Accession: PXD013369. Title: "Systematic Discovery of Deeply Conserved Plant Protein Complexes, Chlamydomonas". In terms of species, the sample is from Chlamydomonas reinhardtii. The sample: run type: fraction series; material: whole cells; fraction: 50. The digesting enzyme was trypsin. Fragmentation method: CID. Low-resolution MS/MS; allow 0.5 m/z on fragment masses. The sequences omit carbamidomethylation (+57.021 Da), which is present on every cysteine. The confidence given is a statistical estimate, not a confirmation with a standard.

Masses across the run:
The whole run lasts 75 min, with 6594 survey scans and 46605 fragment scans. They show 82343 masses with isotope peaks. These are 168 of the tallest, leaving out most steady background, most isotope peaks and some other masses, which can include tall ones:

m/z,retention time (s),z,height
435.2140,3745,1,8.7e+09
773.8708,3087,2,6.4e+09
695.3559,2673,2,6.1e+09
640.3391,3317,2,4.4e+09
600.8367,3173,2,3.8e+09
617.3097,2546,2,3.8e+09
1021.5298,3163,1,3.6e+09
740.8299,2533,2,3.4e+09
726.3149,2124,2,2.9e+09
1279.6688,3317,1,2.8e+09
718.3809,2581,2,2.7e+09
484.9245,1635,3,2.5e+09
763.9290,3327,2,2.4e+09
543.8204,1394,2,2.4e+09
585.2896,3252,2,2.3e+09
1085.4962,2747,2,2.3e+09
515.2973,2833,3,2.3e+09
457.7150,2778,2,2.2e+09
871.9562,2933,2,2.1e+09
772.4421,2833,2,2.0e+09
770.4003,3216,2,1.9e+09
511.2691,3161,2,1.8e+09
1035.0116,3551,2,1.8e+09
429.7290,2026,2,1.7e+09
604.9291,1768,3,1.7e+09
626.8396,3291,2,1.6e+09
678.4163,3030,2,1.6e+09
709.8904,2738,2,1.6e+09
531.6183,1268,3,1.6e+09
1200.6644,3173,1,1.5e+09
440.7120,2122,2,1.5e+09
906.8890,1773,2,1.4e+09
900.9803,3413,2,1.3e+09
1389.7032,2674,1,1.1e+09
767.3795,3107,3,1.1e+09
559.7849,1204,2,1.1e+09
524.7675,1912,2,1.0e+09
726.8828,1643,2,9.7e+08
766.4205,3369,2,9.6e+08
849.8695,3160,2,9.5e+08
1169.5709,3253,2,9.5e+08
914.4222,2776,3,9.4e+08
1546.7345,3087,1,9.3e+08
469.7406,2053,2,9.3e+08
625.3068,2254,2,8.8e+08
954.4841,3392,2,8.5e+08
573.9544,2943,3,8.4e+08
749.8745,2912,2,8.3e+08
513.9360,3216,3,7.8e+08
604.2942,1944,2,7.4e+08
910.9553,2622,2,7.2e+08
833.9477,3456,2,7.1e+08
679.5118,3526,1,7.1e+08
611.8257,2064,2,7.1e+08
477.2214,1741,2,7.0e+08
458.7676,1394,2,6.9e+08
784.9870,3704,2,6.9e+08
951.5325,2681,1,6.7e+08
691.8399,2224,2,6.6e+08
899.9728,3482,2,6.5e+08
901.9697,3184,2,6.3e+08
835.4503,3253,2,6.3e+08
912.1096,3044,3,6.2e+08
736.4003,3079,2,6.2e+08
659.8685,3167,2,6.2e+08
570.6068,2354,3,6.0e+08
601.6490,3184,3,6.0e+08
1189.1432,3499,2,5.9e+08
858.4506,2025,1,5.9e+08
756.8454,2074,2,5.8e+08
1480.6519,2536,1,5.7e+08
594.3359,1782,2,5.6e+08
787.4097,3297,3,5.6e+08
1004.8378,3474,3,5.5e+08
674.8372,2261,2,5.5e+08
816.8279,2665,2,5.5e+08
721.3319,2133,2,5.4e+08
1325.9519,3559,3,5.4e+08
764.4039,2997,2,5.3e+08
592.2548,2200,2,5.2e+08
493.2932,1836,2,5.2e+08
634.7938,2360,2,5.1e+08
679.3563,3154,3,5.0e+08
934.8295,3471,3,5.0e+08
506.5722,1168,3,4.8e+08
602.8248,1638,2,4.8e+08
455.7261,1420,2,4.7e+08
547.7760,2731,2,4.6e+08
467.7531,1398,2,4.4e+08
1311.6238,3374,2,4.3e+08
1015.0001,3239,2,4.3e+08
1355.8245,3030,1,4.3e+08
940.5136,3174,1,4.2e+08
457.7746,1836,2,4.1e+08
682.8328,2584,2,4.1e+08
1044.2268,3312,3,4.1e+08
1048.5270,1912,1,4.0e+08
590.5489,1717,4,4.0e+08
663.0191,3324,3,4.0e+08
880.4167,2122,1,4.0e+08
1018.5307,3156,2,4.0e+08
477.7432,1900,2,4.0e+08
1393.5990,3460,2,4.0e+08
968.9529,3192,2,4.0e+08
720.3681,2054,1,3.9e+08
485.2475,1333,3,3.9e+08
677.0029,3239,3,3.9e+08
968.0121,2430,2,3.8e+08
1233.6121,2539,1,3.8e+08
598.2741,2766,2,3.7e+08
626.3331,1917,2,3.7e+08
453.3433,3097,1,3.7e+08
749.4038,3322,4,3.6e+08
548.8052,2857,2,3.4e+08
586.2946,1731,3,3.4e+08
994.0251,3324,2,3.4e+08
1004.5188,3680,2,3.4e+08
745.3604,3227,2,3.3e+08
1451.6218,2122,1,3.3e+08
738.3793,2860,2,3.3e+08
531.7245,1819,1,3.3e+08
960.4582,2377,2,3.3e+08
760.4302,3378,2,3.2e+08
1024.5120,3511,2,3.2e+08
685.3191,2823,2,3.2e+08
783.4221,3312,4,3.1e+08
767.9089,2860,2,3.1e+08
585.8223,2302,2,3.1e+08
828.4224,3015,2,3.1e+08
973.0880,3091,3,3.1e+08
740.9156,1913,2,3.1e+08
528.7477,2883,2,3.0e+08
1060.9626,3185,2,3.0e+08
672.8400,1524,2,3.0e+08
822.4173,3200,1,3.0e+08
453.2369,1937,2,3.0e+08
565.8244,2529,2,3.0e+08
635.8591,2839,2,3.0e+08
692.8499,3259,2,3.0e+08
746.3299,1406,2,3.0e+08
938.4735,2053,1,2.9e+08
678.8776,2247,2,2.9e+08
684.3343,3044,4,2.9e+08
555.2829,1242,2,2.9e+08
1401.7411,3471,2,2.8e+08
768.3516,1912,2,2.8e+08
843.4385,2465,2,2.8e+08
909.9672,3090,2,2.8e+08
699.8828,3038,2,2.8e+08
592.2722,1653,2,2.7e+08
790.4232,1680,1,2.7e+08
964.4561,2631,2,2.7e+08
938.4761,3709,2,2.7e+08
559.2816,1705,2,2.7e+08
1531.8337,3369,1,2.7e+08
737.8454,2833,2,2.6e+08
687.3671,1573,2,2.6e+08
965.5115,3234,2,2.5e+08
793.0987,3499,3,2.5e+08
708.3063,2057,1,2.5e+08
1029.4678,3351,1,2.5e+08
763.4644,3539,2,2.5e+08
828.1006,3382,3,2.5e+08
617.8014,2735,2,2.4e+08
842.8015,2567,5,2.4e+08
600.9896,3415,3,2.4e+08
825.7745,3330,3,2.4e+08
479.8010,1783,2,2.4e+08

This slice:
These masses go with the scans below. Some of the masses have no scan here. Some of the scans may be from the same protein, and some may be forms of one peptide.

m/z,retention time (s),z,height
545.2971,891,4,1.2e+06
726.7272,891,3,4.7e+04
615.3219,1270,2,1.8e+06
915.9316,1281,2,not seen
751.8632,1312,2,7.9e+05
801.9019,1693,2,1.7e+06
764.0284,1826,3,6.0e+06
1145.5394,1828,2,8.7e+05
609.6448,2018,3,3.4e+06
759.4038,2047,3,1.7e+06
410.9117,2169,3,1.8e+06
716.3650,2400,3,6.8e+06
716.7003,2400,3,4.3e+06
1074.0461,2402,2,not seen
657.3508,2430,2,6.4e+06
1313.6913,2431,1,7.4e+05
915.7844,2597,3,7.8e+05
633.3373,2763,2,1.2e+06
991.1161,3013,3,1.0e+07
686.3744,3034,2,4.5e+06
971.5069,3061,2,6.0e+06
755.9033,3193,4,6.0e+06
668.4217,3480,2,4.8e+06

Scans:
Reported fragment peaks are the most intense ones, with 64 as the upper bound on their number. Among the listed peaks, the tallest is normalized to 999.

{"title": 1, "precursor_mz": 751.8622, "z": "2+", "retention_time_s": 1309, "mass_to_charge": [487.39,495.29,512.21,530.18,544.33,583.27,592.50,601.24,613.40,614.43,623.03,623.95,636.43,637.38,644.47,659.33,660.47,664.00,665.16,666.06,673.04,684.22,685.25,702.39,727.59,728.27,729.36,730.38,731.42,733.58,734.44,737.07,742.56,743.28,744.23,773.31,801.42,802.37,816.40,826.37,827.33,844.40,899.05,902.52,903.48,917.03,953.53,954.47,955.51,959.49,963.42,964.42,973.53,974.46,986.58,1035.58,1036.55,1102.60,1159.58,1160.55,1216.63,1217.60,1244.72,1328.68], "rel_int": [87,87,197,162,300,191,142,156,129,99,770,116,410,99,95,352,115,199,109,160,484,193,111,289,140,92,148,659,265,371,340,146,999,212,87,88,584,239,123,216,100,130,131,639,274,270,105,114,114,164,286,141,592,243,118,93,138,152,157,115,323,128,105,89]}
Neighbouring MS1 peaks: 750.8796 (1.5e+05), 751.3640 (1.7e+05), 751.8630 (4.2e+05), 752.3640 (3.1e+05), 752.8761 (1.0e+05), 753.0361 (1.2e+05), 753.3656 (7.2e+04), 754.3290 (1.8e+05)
Fragment ions: {"544.33": "y6", "659.33": "y7", "730.38": "y8", "801.42": "y9", "902.52": "y10", "973.53": "y11", "1102.60": "y12", "1159.58": "y13", "1216.63": "y14", "644.47": "y15^2", "673.04": "y16^2", "530.18": "b7", "601.24": "b8", "702.39": "b9", "773.31": "b10", "844.40": "b11", "959.49": "b12", "1328.68": "b17", "955.51": "y11-18", "512.21": "b7-18", "583.27": "b8-18", "684.22": "b9-18", "826.37": "b11-18", "487.39": "y5 or y11^2", "742.56": "precursor-18^2", "660.47": "y7 13C", "685.25": "b9-18 13C", "731.42": "y8 13C", "802.37": "y9 13C", "827.33": "b11-18 13C", "903.48": "y10 13C", "974.46": "y11 13C", "1160.55": "y13 13C", "1217.60": "y14 13C"}
Top candidate: SAGAGGEATAADGGAALR
Estimated probability: 99%
From: Uncharacterized protein (CHLRE_10g425700v5, A0A2K3D9G6)

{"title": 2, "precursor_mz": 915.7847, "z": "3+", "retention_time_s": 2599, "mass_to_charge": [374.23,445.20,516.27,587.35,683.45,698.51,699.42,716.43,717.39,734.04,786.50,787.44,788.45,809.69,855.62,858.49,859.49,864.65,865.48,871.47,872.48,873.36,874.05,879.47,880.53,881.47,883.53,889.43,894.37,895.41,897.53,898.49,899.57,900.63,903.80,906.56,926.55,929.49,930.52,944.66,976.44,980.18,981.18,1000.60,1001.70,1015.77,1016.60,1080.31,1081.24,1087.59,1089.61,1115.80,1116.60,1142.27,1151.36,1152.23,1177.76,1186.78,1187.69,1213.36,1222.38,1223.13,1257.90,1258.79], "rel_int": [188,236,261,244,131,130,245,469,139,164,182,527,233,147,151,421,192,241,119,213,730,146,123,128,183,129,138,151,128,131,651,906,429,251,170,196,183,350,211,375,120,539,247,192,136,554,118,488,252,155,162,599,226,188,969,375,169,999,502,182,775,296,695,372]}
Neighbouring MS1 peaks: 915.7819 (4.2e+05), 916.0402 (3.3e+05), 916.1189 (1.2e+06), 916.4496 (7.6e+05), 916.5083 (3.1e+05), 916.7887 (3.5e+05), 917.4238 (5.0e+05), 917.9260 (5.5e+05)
Fragment ions: {"374.23": "y4", "445.20": "y5", "516.27": "y6", "587.35": "y7", "716.43": "y8", "787.44": "y9", "858.49": "y10", "929.49": "y11", "1000.60": "y12", "1087.59": "y13", "683.45": "b7", "895.41": "b9", "786.50": "b17^2", "944.66": "b21^2", "980.18": "b22^2", "1015.77": "b23^2", "1080.31": "b24^2", "1115.80": "b25^2", "1151.36": "b26^2", "1186.78": "b27^2", "1222.38": "b28^2", "1257.90": "b29^2", "734.04": "b16-18^2", "864.65": "b19-18^2", "1142.27": "b26-18^2", "1177.76": "b27-18^2", "717.39": "y8 13C", "788.45": "y9 13C", "859.49": "y10 13C", "930.52": "y11 13C", "1001.70": "y12 13C"}
Top candidate: RLTGLAAPDADASSSASSSAAAAEAAAAAGR
Estimated probability: 99%
From: Uncharacterized protein (CHLRE_10g425700v5, A0A2K3D9G6)

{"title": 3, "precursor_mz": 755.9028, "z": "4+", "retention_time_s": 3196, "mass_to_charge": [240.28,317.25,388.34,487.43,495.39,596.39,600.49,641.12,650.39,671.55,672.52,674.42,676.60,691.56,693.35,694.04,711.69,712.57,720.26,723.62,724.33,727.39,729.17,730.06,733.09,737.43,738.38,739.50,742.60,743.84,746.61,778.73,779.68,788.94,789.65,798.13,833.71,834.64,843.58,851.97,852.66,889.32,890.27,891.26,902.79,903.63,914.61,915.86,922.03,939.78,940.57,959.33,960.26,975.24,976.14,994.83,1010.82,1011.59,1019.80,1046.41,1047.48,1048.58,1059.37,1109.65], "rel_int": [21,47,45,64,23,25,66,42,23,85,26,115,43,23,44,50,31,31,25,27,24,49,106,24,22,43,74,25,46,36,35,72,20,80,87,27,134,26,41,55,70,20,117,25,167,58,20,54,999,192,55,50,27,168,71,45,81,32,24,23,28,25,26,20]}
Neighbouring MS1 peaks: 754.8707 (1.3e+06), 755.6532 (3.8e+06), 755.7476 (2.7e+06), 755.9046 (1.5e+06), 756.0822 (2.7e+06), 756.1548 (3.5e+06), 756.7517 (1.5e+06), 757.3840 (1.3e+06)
Fragment ions: {"939.78": "y8", "729.17": "y13^2", "851.97": "y15^2", "902.79": "y16^2", "738.38": "b7-18", "739.50": "b7-18 13C"}
Top candidate: EKPSADKFEAITFVAGYLLQNNPNKPK picked at isotope +1
Estimated probability: 85%
From: Nucleoside diphosphate kinase 6 (CHLRE_16g654300v5, Q69B19)

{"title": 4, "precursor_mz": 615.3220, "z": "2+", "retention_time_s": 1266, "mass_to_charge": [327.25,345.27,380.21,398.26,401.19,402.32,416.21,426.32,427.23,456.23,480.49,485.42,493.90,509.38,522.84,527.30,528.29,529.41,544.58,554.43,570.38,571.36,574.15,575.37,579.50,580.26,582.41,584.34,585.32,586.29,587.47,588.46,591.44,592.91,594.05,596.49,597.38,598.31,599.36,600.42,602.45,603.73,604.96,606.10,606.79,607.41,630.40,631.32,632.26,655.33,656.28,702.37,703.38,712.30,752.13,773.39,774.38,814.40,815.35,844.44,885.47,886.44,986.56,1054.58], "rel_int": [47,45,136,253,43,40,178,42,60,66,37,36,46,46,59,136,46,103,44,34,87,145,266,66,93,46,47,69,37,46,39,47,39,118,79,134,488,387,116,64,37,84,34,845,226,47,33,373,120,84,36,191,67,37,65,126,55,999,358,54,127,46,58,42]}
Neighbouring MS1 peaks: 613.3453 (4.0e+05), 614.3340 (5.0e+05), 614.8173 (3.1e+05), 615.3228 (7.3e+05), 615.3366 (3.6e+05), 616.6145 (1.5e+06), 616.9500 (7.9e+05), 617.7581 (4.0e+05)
Fragment ions: {"345.27": "y3", "574.15": "y6", "631.32": "y7", "702.37": "y8", "773.39": "y9", "844.44": "y10", "522.84": "y12^2", "579.50": "y13^2", "456.23": "b5", "527.30": "b6", "655.33": "b8", "712.30": "b9", "1054.58": "b13", "327.25": "y3-18", "509.38": "b6-18", "570.38": "y13-18^2 or a7", "606.10": "precursor-18^2", "606.79": "precursor-17^2", "528.29": "b6 13C", "632.26": "y7 13C", "656.28": "b8 13C", "703.38": "y8 13C", "774.38": "y9 13C"}
Top candidate: ALEAAAAGGDGAVR picked at isotope +1
Estimated probability: 99%
From: Uncharacterized protein (CHLRE_10g425700v5, A0A2K3D9G6)

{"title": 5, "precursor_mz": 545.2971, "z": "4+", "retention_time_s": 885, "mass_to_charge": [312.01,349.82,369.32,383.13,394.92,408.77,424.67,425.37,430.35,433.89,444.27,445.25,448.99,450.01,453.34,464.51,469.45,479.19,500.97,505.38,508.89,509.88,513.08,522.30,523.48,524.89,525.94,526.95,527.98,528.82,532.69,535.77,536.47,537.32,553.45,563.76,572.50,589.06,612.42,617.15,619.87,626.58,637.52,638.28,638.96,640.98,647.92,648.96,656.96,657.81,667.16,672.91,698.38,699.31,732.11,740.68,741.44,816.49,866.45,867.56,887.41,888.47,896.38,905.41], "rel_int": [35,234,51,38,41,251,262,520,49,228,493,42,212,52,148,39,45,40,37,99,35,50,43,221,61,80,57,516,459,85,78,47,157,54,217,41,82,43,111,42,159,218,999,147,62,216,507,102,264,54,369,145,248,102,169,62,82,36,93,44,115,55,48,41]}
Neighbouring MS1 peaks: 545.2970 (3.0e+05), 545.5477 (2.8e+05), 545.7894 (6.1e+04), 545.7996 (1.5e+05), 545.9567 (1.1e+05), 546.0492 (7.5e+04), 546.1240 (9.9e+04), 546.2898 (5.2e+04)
Fragment ions: {"698.38": "y7", "866.45": "y9", "433.89": "y9^2", "553.45": "y12^2", "589.06": "y13^2", "637.52": "y14^2", "425.37": "y14^3", "672.91": "y15^2", "640.98": "y21^3", "905.41": "b9", "453.34": "b9^2", "656.96": "b14^2", "526.95": "b17^3", "383.13": "b4-18", "887.41": "b9-18", "612.42": "b13-18^2", "647.92": "b14-18^2", "699.31": "y7 13C", "867.56": "y9 13C"}
Top candidate: EEAAKPAHAPAPAAPAPSKPAAK
Estimated probability: 99%
From: OTU domain-containing protein (CHLRE_01g028550v5, A0A2K3E6J5)

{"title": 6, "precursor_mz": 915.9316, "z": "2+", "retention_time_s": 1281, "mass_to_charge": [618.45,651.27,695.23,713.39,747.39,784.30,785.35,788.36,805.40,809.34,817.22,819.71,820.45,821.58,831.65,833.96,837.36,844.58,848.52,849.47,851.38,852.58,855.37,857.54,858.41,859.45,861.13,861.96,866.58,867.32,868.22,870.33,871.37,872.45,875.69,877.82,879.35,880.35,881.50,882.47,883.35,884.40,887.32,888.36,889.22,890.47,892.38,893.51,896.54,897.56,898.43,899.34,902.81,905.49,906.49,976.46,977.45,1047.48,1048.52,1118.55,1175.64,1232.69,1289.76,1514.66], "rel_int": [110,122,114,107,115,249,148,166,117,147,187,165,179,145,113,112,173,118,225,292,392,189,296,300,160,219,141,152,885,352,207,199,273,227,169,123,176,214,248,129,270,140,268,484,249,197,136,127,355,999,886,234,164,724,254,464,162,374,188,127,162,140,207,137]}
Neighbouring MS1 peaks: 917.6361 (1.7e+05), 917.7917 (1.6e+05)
Fragment ions: {"618.45": "y6", "747.39": "y7", "848.52": "y8", "905.49": "y9", "976.46": "y10", "1047.48": "y11", "1118.55": "y12", "1175.64": "y13", "1232.69": "y14", "809.34": "y19^2", "880.35": "y21^2", "713.39": "b10", "784.30": "b11", "855.37": "b12", "1514.66": "b19", "888.36": "y9-17", "695.23": "b10-18", "837.36": "b12-18", "785.35": "b11 13C", "889.22": "y9-17 13C", "906.49": "y9 13C", "977.45": "y10 13C", "1048.52": "y11 13C"}
Top candidate: AAAAAADGGGAAAGTESDVAAR
Estimated probability: 99%
From: Uncharacterized protein (CHLRE_10g425700v5, A0A2K3D9G6)

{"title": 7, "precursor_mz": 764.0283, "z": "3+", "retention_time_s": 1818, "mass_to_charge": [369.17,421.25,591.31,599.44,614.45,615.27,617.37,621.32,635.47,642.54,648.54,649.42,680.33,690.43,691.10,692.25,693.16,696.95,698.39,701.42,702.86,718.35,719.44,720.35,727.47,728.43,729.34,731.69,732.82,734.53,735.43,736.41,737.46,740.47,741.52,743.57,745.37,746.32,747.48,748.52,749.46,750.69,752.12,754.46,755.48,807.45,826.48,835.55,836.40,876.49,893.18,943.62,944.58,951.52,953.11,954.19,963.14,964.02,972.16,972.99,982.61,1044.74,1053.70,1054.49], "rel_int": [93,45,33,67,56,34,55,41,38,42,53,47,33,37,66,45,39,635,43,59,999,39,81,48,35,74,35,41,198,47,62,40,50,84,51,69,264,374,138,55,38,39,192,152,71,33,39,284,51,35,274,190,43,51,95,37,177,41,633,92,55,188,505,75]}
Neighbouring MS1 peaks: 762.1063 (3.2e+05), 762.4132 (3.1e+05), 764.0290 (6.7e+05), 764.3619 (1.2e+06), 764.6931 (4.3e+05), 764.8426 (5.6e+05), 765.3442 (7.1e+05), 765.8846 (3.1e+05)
Fragment ions: {"614.45": "y6", "701.42": "y7", "635.47": "y13^2", "835.55": "y17^2", "893.18": "y18^2", "943.62": "y19^2", "972.16": "y20^2", "1053.70": "y21^2", "702.86": "y21^3", "740.47": "y22^3", "621.32": "b6", "963.14": "y20-18^2", "1044.74": "y21-18^2"}
Top candidate: ALYGTDGTQNATHGSDSPISAAR
Estimated probability: 99%
From: Nucleoside diphosphate kinase 6 (CHLRE_16g654300v5, Q69B19)

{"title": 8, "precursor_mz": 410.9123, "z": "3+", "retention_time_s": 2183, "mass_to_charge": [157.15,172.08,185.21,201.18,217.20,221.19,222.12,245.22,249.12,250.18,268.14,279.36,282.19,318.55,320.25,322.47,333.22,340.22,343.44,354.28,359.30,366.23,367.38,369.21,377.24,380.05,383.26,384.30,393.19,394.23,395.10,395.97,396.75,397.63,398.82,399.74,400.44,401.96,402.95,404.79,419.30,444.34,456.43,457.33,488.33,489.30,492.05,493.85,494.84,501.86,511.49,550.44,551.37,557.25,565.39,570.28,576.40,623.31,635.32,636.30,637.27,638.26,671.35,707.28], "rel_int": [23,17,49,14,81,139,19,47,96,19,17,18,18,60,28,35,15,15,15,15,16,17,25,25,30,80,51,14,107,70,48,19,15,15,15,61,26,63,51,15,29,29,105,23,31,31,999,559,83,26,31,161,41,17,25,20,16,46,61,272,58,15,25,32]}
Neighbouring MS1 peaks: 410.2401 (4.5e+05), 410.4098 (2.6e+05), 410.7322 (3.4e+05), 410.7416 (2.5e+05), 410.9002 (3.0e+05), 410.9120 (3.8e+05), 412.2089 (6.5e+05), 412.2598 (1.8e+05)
Fragment ions: {"399.74": "y7^2", "456.43": "y8^2", "492.05": "y9^2", "565.39": "y10^2", "249.12": "b2", "320.25": "b3", "217.20": "b4^2", "157.15": "y1-18", "221.19": "a2"}
Top candidate: TFALIKPDAVR
Estimated probability: 90%
From: Nucleoside diphosphate kinase 6 (CHLRE_16g654300v5, Q69B19)

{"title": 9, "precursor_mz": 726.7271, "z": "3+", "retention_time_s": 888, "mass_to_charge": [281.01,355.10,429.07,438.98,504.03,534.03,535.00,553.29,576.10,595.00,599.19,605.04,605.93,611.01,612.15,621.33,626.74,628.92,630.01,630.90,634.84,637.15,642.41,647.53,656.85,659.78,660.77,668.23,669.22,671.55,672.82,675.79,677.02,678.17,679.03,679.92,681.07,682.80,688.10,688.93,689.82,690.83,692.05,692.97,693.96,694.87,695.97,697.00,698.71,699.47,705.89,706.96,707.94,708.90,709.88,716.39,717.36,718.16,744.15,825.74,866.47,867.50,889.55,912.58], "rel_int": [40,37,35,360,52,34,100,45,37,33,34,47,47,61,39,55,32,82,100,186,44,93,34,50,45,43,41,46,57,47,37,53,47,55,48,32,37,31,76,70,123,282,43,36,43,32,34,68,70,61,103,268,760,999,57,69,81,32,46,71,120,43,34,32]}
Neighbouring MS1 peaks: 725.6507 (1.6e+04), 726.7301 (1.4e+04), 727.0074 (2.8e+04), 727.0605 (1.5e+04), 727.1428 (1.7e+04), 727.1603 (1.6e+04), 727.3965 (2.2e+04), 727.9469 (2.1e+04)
Fragment ions: {"866.47": "y9", "637.15": "y14^2", "630.90": "b20^3", "867.50": "y9 13C"}
Top candidate: EEAAKPAHAPAPAAPAPSKPAAK
Estimated probability: 90%
From: OTU domain-containing protein (CHLRE_01g028550v5, A0A2K3E6J5)

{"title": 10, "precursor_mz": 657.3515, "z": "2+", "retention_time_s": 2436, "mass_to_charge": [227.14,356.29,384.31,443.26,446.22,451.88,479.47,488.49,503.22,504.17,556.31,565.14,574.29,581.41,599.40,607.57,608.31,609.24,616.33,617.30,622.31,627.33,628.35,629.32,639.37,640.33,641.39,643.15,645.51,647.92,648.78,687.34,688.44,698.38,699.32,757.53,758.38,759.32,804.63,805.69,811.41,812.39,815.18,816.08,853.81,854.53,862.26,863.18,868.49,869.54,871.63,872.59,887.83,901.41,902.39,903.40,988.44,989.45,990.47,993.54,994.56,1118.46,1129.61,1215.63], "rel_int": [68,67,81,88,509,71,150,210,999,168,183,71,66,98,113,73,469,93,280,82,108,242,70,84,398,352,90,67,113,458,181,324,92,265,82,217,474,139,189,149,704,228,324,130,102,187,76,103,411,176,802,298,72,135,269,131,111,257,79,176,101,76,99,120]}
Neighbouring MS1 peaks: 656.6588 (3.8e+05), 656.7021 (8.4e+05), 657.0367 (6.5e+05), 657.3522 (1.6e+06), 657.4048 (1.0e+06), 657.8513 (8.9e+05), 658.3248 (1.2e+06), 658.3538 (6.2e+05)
Fragment ions: {"446.22": "y4", "503.22": "y5", "616.33": "y6", "687.34": "y7", "758.38": "y8", "871.63": "y9", "1129.61": "y11", "443.26": "b4", "556.31": "b5", "627.33": "b6", "698.38": "b7", "811.41": "b8", "868.49": "b9", "647.92": "precursor-18^2", "504.17": "y5 13C", "617.30": "y6 13C", "628.35": "b6 13C", "688.44": "y7 13C", "699.32": "b7 13C", "759.32": "y8 13C", "812.39": "b8 13C", "869.54": "b9 13C", "872.59": "y9 13C"}
Top candidate: IAEELAALGPSDK
Estimated probability: 99%
From: OTU domain-containing protein (CHLRE_01g028550v5, A0A2K3E6J5)

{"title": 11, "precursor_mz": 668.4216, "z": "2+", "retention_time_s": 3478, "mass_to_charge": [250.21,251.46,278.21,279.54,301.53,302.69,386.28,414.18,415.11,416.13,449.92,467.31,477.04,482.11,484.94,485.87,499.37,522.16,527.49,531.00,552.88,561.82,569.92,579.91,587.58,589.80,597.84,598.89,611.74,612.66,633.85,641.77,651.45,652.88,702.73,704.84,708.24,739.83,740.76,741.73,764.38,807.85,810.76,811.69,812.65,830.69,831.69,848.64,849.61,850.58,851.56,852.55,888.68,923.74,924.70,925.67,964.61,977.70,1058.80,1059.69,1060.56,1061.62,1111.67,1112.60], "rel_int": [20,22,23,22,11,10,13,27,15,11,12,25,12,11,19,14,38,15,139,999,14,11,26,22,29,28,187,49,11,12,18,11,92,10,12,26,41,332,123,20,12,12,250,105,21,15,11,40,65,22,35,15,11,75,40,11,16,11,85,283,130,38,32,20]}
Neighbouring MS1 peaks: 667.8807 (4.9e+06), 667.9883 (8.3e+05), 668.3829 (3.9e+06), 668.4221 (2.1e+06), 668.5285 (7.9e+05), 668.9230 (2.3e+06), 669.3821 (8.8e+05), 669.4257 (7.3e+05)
Fragment ions: {"739.83": "y7", "810.76": "y8", "923.74": "y9", "597.84": "b6", "598.89": "b6 13C", "740.76": "y7 13C", "811.69": "y8 13C", "924.70": "y9 13C"}
Top candidate: LADLLAPLGLAIR
Estimated probability: 98%
From: OTU domain-containing protein (CHLRE_01g028550v5, A0A2K3E6J5)

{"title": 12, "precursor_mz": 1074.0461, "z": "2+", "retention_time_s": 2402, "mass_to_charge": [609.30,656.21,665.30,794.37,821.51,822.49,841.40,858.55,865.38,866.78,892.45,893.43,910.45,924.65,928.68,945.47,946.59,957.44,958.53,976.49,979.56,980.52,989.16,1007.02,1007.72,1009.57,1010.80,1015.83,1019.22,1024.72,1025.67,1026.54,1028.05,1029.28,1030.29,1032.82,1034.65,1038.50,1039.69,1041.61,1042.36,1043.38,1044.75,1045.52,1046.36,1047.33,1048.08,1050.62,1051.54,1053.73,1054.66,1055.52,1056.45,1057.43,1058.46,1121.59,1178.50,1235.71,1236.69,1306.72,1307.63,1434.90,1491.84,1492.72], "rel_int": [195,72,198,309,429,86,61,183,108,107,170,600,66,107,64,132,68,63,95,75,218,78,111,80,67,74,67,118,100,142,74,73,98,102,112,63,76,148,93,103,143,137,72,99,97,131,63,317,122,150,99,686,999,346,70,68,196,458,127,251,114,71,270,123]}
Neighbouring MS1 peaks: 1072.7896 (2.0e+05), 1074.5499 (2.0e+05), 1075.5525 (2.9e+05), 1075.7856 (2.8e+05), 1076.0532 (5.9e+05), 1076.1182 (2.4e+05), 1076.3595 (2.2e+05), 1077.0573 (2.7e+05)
Fragment ions: {"821.51": "y7", "892.45": "y8", "979.56": "y9", "1050.62": "y10", "1121.59": "y11", "1235.71": "y13", "1306.72": "y14", "1434.90": "y15", "1491.84": "y16", "924.65": "y19^2", "989.16": "y20^2", "1038.50": "y21^2", "656.21": "b6", "841.40": "b8", "1026.54": "b11", "1009.57": "b11-17", "822.49": "y7 13C", "980.52": "y9 13C", "1051.54": "y10 13C", "1236.69": "y13 13C", "1307.63": "y14 13C", "1492.72": "y16 13C"}
Top candidate: AVEDQLGQAGGAASAPDHLALR
Estimated probability: 99%
From: OTU domain-containing protein (CHLRE_01g028550v5, A0A2K3E6J5)

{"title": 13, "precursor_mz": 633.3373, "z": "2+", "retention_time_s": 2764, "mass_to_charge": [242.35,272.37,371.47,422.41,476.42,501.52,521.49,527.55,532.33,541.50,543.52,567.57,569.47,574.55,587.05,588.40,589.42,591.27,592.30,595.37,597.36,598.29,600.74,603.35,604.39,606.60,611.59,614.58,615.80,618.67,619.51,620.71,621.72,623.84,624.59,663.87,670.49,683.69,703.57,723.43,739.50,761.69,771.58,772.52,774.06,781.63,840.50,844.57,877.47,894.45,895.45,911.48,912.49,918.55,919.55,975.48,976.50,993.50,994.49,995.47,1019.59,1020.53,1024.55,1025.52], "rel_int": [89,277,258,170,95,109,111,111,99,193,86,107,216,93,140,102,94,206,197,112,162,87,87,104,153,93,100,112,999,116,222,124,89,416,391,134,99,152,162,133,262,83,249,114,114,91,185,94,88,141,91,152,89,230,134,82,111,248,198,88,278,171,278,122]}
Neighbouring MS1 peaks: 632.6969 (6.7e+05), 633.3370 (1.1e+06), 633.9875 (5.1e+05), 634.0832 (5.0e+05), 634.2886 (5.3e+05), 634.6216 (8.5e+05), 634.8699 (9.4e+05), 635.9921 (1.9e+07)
Fragment ions: {"592.30": "y5", "739.50": "y6", "840.50": "y7", "911.48": "y8", "1024.55": "y9", "242.35": "b2", "844.57": "b8", "894.45": "y8-17", "623.84": "precursor-18^2", "895.45": "y8-17 13C", "912.49": "y8 13C", "1025.52": "y9 13C"}
Top candidate: LQLATFAVSCR
Estimated probability: 99%
From: Uncharacterized protein (CHLRE_10g425700v5, A0A2K3D9G6)

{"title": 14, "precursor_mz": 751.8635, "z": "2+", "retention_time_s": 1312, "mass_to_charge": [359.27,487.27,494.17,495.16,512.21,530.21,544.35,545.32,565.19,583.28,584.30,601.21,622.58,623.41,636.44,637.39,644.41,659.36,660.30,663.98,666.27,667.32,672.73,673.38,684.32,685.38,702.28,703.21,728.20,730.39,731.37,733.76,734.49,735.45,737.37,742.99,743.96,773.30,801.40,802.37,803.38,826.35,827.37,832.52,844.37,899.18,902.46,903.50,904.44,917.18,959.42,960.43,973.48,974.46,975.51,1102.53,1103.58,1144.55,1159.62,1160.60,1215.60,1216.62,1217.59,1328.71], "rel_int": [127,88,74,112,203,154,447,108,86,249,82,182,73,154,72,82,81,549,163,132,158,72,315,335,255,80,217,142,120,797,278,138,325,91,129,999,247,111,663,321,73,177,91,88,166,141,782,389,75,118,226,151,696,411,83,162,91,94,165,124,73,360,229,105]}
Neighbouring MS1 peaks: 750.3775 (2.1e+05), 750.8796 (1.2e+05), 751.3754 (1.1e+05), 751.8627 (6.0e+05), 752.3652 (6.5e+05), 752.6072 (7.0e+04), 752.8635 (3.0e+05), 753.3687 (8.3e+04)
The same precursor as scan 1 and at about the same time. The peaks in common include scan 1's y9, y10, y11, y12, y13, y14, y15^2 and y16^2.
Fragment ions: {"359.27": "y3", "487.27": "y5", "544.35": "y6", "659.36": "y7", "730.39": "y8", "801.40": "y9", "902.46": "y10", "973.48": "y11", "1102.53": "y12", "1159.62": "y13", "1216.62": "y14", "644.41": "y15^2", "672.73": "y16^2", "530.21": "b7", "601.21": "b8", "702.28": "b9", "773.30": "b10", "844.37": "b11", "959.42": "b12", "1144.55": "b15", "1215.60": "b16", "1328.71": "b17", "512.21": "b7-18", "583.28": "b8-18", "684.32": "b9-18", "826.35": "b11-18", "742.99": "precursor-18^2", "545.32": "y6 13C", "584.30": "b8-18 13C", "660.30": "y7 13C", "685.38": "b9-18 13C", "731.37": "y8 13C", "802.37": "y9 13C", "827.37": "b11-18 13C", "903.50": "y10 13C", "960.43": "b12 13C", "974.46": "y11 13C", "1103.58": "y12 13C", "1160.60": "y13 13C", "1217.59": "y14 13C"}
Top candidate: SAGAGGEATAADGGAALR
Estimated probability: 99%
From: Uncharacterized protein (CHLRE_10g425700v5, A0A2K3D9G6)

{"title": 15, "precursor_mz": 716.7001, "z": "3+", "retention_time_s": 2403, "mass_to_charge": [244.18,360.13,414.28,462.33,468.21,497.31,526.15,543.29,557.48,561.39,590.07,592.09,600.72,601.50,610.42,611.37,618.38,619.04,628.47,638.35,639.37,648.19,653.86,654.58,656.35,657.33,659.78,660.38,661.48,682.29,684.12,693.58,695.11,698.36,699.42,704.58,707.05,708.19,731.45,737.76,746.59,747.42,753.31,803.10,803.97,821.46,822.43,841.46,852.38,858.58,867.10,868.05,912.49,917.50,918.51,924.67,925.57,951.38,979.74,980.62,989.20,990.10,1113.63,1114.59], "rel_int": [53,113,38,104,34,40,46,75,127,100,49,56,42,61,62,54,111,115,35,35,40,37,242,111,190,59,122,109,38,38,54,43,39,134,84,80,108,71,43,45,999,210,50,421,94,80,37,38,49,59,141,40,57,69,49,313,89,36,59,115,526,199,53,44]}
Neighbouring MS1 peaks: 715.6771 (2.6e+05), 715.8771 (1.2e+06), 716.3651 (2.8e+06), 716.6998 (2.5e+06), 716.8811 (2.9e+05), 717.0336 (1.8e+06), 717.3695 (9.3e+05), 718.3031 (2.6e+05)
Fragment ions: {"821.46": "y7", "561.39": "y11^2", "590.07": "y12^2", "618.38": "y13^2", "653.86": "y14^2", "746.59": "y16^2", "803.10": "y17^2", "867.10": "y18^2", "924.67": "y19^2", "989.20": "y20^2", "659.78": "y20^3", "543.29": "b5", "656.35": "b6", "841.46": "b8", "912.49": "b9", "638.35": "b6-18", "639.37": "b6-17", "951.38": "b10-18", "657.33": "b6 13C", "822.43": "y7 13C"}
Top candidate: AVEDQLGQAGGAASAPDHLALR picked at isotope +1
Estimated probability: 99%
From: OTU domain-containing protein (CHLRE_01g028550v5, A0A2K3E6J5)

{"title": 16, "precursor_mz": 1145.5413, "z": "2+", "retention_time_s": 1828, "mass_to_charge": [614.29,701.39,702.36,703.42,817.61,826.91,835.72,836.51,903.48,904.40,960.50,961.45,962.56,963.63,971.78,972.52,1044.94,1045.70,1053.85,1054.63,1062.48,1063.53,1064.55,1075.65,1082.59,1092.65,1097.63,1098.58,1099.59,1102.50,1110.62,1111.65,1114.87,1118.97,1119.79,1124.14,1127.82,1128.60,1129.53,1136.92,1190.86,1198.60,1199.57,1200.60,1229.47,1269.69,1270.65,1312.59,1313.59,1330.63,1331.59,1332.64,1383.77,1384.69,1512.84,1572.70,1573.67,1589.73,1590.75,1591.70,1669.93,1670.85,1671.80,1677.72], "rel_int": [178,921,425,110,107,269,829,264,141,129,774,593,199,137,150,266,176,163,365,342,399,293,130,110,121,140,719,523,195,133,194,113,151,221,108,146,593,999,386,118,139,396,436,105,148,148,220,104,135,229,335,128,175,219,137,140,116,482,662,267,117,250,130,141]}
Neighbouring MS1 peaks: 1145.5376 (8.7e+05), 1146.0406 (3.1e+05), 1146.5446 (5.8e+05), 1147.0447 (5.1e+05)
The same neutral mass as scan 7, in a different charge state and at about the same time. Shared peaks include that scan's y6, y7, y17^2 and y21^2.
Fragment ions: {"614.29": "y6", "701.39": "y7", "903.48": "y9", "960.50": "y10", "1097.63": "y11", "1198.60": "y12", "1269.69": "y13", "1383.77": "y14", "1669.93": "y17", "835.72": "y17^2", "1053.85": "y21^2", "1092.65": "b11", "1330.63": "b13", "1589.73": "b16", "1312.59": "b13-18", "1313.59": "b13-17", "1572.70": "b16-17", "702.36": "y7 13C", "961.45": "y10 13C", "1098.58": "y11 13C", "1573.67": "b16-17 13C"}
Top candidate: ALYGTDGTQNATHGSDSPISAAR
Estimated probability: 99%
From: Nucleoside diphosphate kinase 6 (CHLRE_16g654300v5, Q69B19)

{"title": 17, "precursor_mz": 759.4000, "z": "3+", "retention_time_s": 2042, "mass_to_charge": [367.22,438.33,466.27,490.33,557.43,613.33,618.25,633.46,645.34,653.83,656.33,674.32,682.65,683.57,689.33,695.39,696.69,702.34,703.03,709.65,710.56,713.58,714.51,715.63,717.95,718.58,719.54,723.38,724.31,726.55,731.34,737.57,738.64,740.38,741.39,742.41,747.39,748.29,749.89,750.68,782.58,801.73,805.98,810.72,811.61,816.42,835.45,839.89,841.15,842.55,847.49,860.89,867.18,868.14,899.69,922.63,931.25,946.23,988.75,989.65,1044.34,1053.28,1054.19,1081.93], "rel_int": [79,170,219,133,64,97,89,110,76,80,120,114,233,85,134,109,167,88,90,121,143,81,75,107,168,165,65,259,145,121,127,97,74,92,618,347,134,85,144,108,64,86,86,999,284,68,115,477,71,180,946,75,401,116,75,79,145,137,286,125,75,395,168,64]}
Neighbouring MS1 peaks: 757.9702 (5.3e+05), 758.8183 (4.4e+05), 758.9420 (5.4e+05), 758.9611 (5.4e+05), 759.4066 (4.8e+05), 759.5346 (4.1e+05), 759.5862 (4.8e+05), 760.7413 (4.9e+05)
Fragment ions: {"737.57": "y6", "653.83": "y13^2", "682.65": "y14^2", "717.95": "y15^2", "810.72": "y17^2", "867.18": "y18^2", "931.25": "y19^2", "988.75": "y20^2", "1053.28": "y21^2", "656.33": "b6", "835.45": "y7-17", "695.39": "b7-18"}
Top candidate: AVEDQLGQAGGAASAPDHLALRK picked at isotope +1
Estimated probability: 90%
From: OTU domain-containing protein (CHLRE_01g028550v5, A0A2K3E6J5)

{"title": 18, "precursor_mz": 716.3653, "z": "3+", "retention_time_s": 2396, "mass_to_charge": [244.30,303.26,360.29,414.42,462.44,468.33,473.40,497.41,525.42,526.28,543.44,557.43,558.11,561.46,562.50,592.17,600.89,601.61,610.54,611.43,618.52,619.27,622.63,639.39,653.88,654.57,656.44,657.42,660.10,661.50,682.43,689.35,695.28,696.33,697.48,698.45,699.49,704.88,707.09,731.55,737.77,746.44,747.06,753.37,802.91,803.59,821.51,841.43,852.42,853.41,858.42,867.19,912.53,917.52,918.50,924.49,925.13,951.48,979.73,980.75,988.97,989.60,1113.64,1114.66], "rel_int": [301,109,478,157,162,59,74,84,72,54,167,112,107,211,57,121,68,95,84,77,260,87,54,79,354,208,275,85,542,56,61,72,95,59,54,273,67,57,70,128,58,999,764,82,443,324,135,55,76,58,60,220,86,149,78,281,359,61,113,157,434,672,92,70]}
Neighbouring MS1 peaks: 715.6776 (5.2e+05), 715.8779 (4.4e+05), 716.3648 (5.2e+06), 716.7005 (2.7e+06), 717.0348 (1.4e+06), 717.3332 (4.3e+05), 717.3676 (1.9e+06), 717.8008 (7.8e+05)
Same neutral mass as scan 12, in a different charge state and at about the same time. The peaks in common include that scan's b6, b8, y7, y9, y19^2 and y20^2.
Fragment ions: {"821.51": "y7", "979.73": "y9", "561.46": "y11^2", "618.52": "y13^2", "653.88": "y14^2", "746.44": "y16^2", "802.91": "y17^2", "867.19": "y18^2", "924.49": "y19^2", "988.97": "y20^2", "660.10": "y20^3", "543.44": "b5", "656.44": "b6", "841.43": "b8", "912.53": "b9", "525.42": "b5-18", "639.39": "b6-17", "695.28": "b7-18", "951.48": "b10-18", "657.42": "b6 13C"}
Top candidate: AVEDQLGQAGGAASAPDHLALR
Estimated probability: 99%
From: OTU domain-containing protein (CHLRE_01g028550v5, A0A2K3E6J5)

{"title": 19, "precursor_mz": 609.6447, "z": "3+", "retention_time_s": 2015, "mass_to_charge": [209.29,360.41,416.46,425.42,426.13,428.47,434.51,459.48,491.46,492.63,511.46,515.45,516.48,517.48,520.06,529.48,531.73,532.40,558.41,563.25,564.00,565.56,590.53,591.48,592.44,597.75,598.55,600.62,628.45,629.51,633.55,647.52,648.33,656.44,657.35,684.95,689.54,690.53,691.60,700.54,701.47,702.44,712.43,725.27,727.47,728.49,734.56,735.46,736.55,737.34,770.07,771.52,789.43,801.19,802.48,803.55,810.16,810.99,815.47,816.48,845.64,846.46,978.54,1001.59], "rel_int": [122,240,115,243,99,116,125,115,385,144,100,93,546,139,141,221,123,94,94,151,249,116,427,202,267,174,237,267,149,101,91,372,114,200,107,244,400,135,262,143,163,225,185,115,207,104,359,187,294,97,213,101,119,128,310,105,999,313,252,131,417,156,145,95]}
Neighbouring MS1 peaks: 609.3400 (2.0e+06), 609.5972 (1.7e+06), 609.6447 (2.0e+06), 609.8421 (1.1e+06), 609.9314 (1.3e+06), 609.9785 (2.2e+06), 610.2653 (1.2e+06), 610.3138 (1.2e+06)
Fragment ions: {"428.47": "y4", "515.45": "y5", "701.47": "y7", "815.47": "y8", "978.54": "y9", "558.41": "y10^2", "736.55": "y14^2", "491.46": "y14^3", "810.16": "y15^2", "845.64": "y16^2", "209.29": "b2", "712.43": "b7", "425.42": "b8^2", "700.54": "b13^2", "816.48": "y8 13C"}
Top candidate: HAFGLGEHYNSVSPLAK
Estimated probability: 99%
From: OTU domain-containing protein (CHLRE_01g028550v5, A0A2K3E6J5)

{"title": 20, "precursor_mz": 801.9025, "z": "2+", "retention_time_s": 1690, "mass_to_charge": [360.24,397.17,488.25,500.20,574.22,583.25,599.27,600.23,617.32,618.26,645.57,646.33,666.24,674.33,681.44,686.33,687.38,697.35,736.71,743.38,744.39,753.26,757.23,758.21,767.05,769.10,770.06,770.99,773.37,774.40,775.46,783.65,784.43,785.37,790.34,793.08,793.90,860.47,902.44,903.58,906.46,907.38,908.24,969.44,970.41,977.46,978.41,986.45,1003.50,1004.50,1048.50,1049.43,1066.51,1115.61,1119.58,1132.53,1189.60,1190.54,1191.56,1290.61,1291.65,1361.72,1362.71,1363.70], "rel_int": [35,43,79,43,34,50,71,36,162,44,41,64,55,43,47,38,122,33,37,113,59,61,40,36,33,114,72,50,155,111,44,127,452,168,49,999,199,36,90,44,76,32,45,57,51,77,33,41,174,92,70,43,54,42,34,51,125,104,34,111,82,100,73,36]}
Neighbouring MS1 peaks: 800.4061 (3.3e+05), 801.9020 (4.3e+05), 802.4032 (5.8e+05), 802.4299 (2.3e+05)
Fragment ions: {"360.24": "y3", "488.25": "y5", "617.32": "y6", "773.37": "y8", "902.44": "y9", "1003.50": "y10", "1132.53": "y11", "1189.60": "y12", "1290.61": "y13", "1361.72": "y14", "681.44": "y14^2", "599.27": "y6-18", "397.17": "b4-17", "583.25": "b6-17", "969.44": "b10-17", "793.08": "precursor-18^2", "618.26": "y6 13C", "903.58": "y9 13C", "1004.50": "y10 13C", "1190.54": "y12 13C", "1291.65": "y13 13C", "1362.71": "y14 13C"}
Top candidate: QLATGETEGVEGAVNK
Estimated probability: 99%
From: Uncharacterized protein (CHLRE_08g372000v5, A0A2K3DH99)

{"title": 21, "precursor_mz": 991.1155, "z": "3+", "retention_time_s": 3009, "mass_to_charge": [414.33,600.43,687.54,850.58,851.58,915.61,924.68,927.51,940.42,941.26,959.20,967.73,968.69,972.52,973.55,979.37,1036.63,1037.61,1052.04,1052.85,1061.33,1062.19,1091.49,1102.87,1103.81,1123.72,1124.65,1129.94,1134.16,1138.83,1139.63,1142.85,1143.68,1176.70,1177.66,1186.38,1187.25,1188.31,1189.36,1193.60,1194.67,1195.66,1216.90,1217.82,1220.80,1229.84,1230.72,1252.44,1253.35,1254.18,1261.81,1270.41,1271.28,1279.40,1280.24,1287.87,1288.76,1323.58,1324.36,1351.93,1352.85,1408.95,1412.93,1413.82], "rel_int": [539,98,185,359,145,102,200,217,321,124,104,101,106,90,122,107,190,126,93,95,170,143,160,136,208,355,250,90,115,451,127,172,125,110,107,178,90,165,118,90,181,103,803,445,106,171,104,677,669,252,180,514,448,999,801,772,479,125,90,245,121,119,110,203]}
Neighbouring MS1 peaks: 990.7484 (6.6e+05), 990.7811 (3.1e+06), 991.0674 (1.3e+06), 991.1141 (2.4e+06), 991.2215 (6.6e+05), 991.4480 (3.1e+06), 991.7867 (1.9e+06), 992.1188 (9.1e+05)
Fragment ions: -
Top candidate: unidentified

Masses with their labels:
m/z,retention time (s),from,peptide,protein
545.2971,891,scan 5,EEAAKPAHAPAPAAPAPSKPAAK,OTU domain-containing protein (A0A2K3E6J5)
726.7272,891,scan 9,EEAAKPAHAPAPAAPAPSKPAAK,OTU domain-containing protein (A0A2K3E6J5)
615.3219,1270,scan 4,ALEAAAAGGDGAVR picked at isotope +1,Uncharacterized protein (A0A2K3D9G6)
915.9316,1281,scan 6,AAAAAADGGGAAAGTESDVAAR,Uncharacterized protein (A0A2K3D9G6)
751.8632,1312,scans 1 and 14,SAGAGGEATAADGGAALR,Uncharacterized protein (A0A2K3D9G6)
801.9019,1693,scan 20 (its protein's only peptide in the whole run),QLATGETEGVEGAVNK,Uncharacterized protein (A0A2K3DH99) (rests on one peptide)
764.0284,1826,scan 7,ALYGTDGTQNATHGSDSPISAAR,Nucleoside diphosphate kinase 6 (Q69B19)
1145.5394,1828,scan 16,ALYGTDGTQNATHGSDSPISAAR,Nucleoside diphosphate kinase 6 (Q69B19)
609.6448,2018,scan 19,HAFGLGEHYNSVSPLAK,OTU domain-containing protein (A0A2K3E6J5)
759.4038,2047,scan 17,AVEDQLGQAGGAASAPDHLALRK picked at isotope +1,OTU domain-containing protein (A0A2K3E6J5)
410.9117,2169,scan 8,TFALIKPDAVR,Nucleoside diphosphate kinase 6 (Q69B19)
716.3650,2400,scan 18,AVEDQLGQAGGAASAPDHLALR,OTU domain-containing protein (A0A2K3E6J5)
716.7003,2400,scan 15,AVEDQLGQAGGAASAPDHLALR picked at isotope +1,OTU domain-containing protein (A0A2K3E6J5)
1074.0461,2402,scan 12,AVEDQLGQAGGAASAPDHLALR,OTU domain-containing protein (A0A2K3E6J5)
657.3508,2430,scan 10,IAEELAALGPSDK,OTU domain-containing protein (A0A2K3E6J5)
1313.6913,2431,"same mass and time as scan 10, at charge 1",IAEELAALGPSDK,OTU domain-containing protein (A0A2K3E6J5)
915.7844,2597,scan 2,RLTGLAAPDADASSSASSSAAAAEAAAAAGR,Uncharacterized protein (A0A2K3D9G6)
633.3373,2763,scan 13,LQLATFAVSCR,Uncharacterized protein (A0A2K3D9G6)
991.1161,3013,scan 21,unlabelled,-
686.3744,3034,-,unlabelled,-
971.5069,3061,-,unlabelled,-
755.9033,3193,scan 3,EKPSADKFEAITFVAGYLLQNNPNKPK picked at isotope +1,Nucleoside diphosphate kinase 6 (Q69B19)
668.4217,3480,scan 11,LADLLAPLGLAIR,OTU domain-containing protein (A0A2K3E6J5)

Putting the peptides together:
- Scans 1, 2, 4, 6, 13 and 14: 5 peptides of Uncharacterized protein (CHLRE_10g425700v5, A0A2K3D9G6). These scans cover residues 303-333, 380-390, 427-448, 519-536 and 610-623 of its 873 residues.
- Scans 3, 7, 8 and 16: 3 peptides of Nucleoside diphosphate kinase 6 (CHLRE_16g654300v5, Q69B19). These scans cover residues 7-17, 109-131 and 175-201 of its 586 residues.
- Scans 5, 9, 10, 11, 12, 15, 17, 18 and 19: 6 peptides of OTU domain-containing protein (CHLRE_01g028550v5, A0A2K3E6J5). These scans cover residues 35-57, 198-210, 217-229, 241-263 and 354-370 of its 379 residues.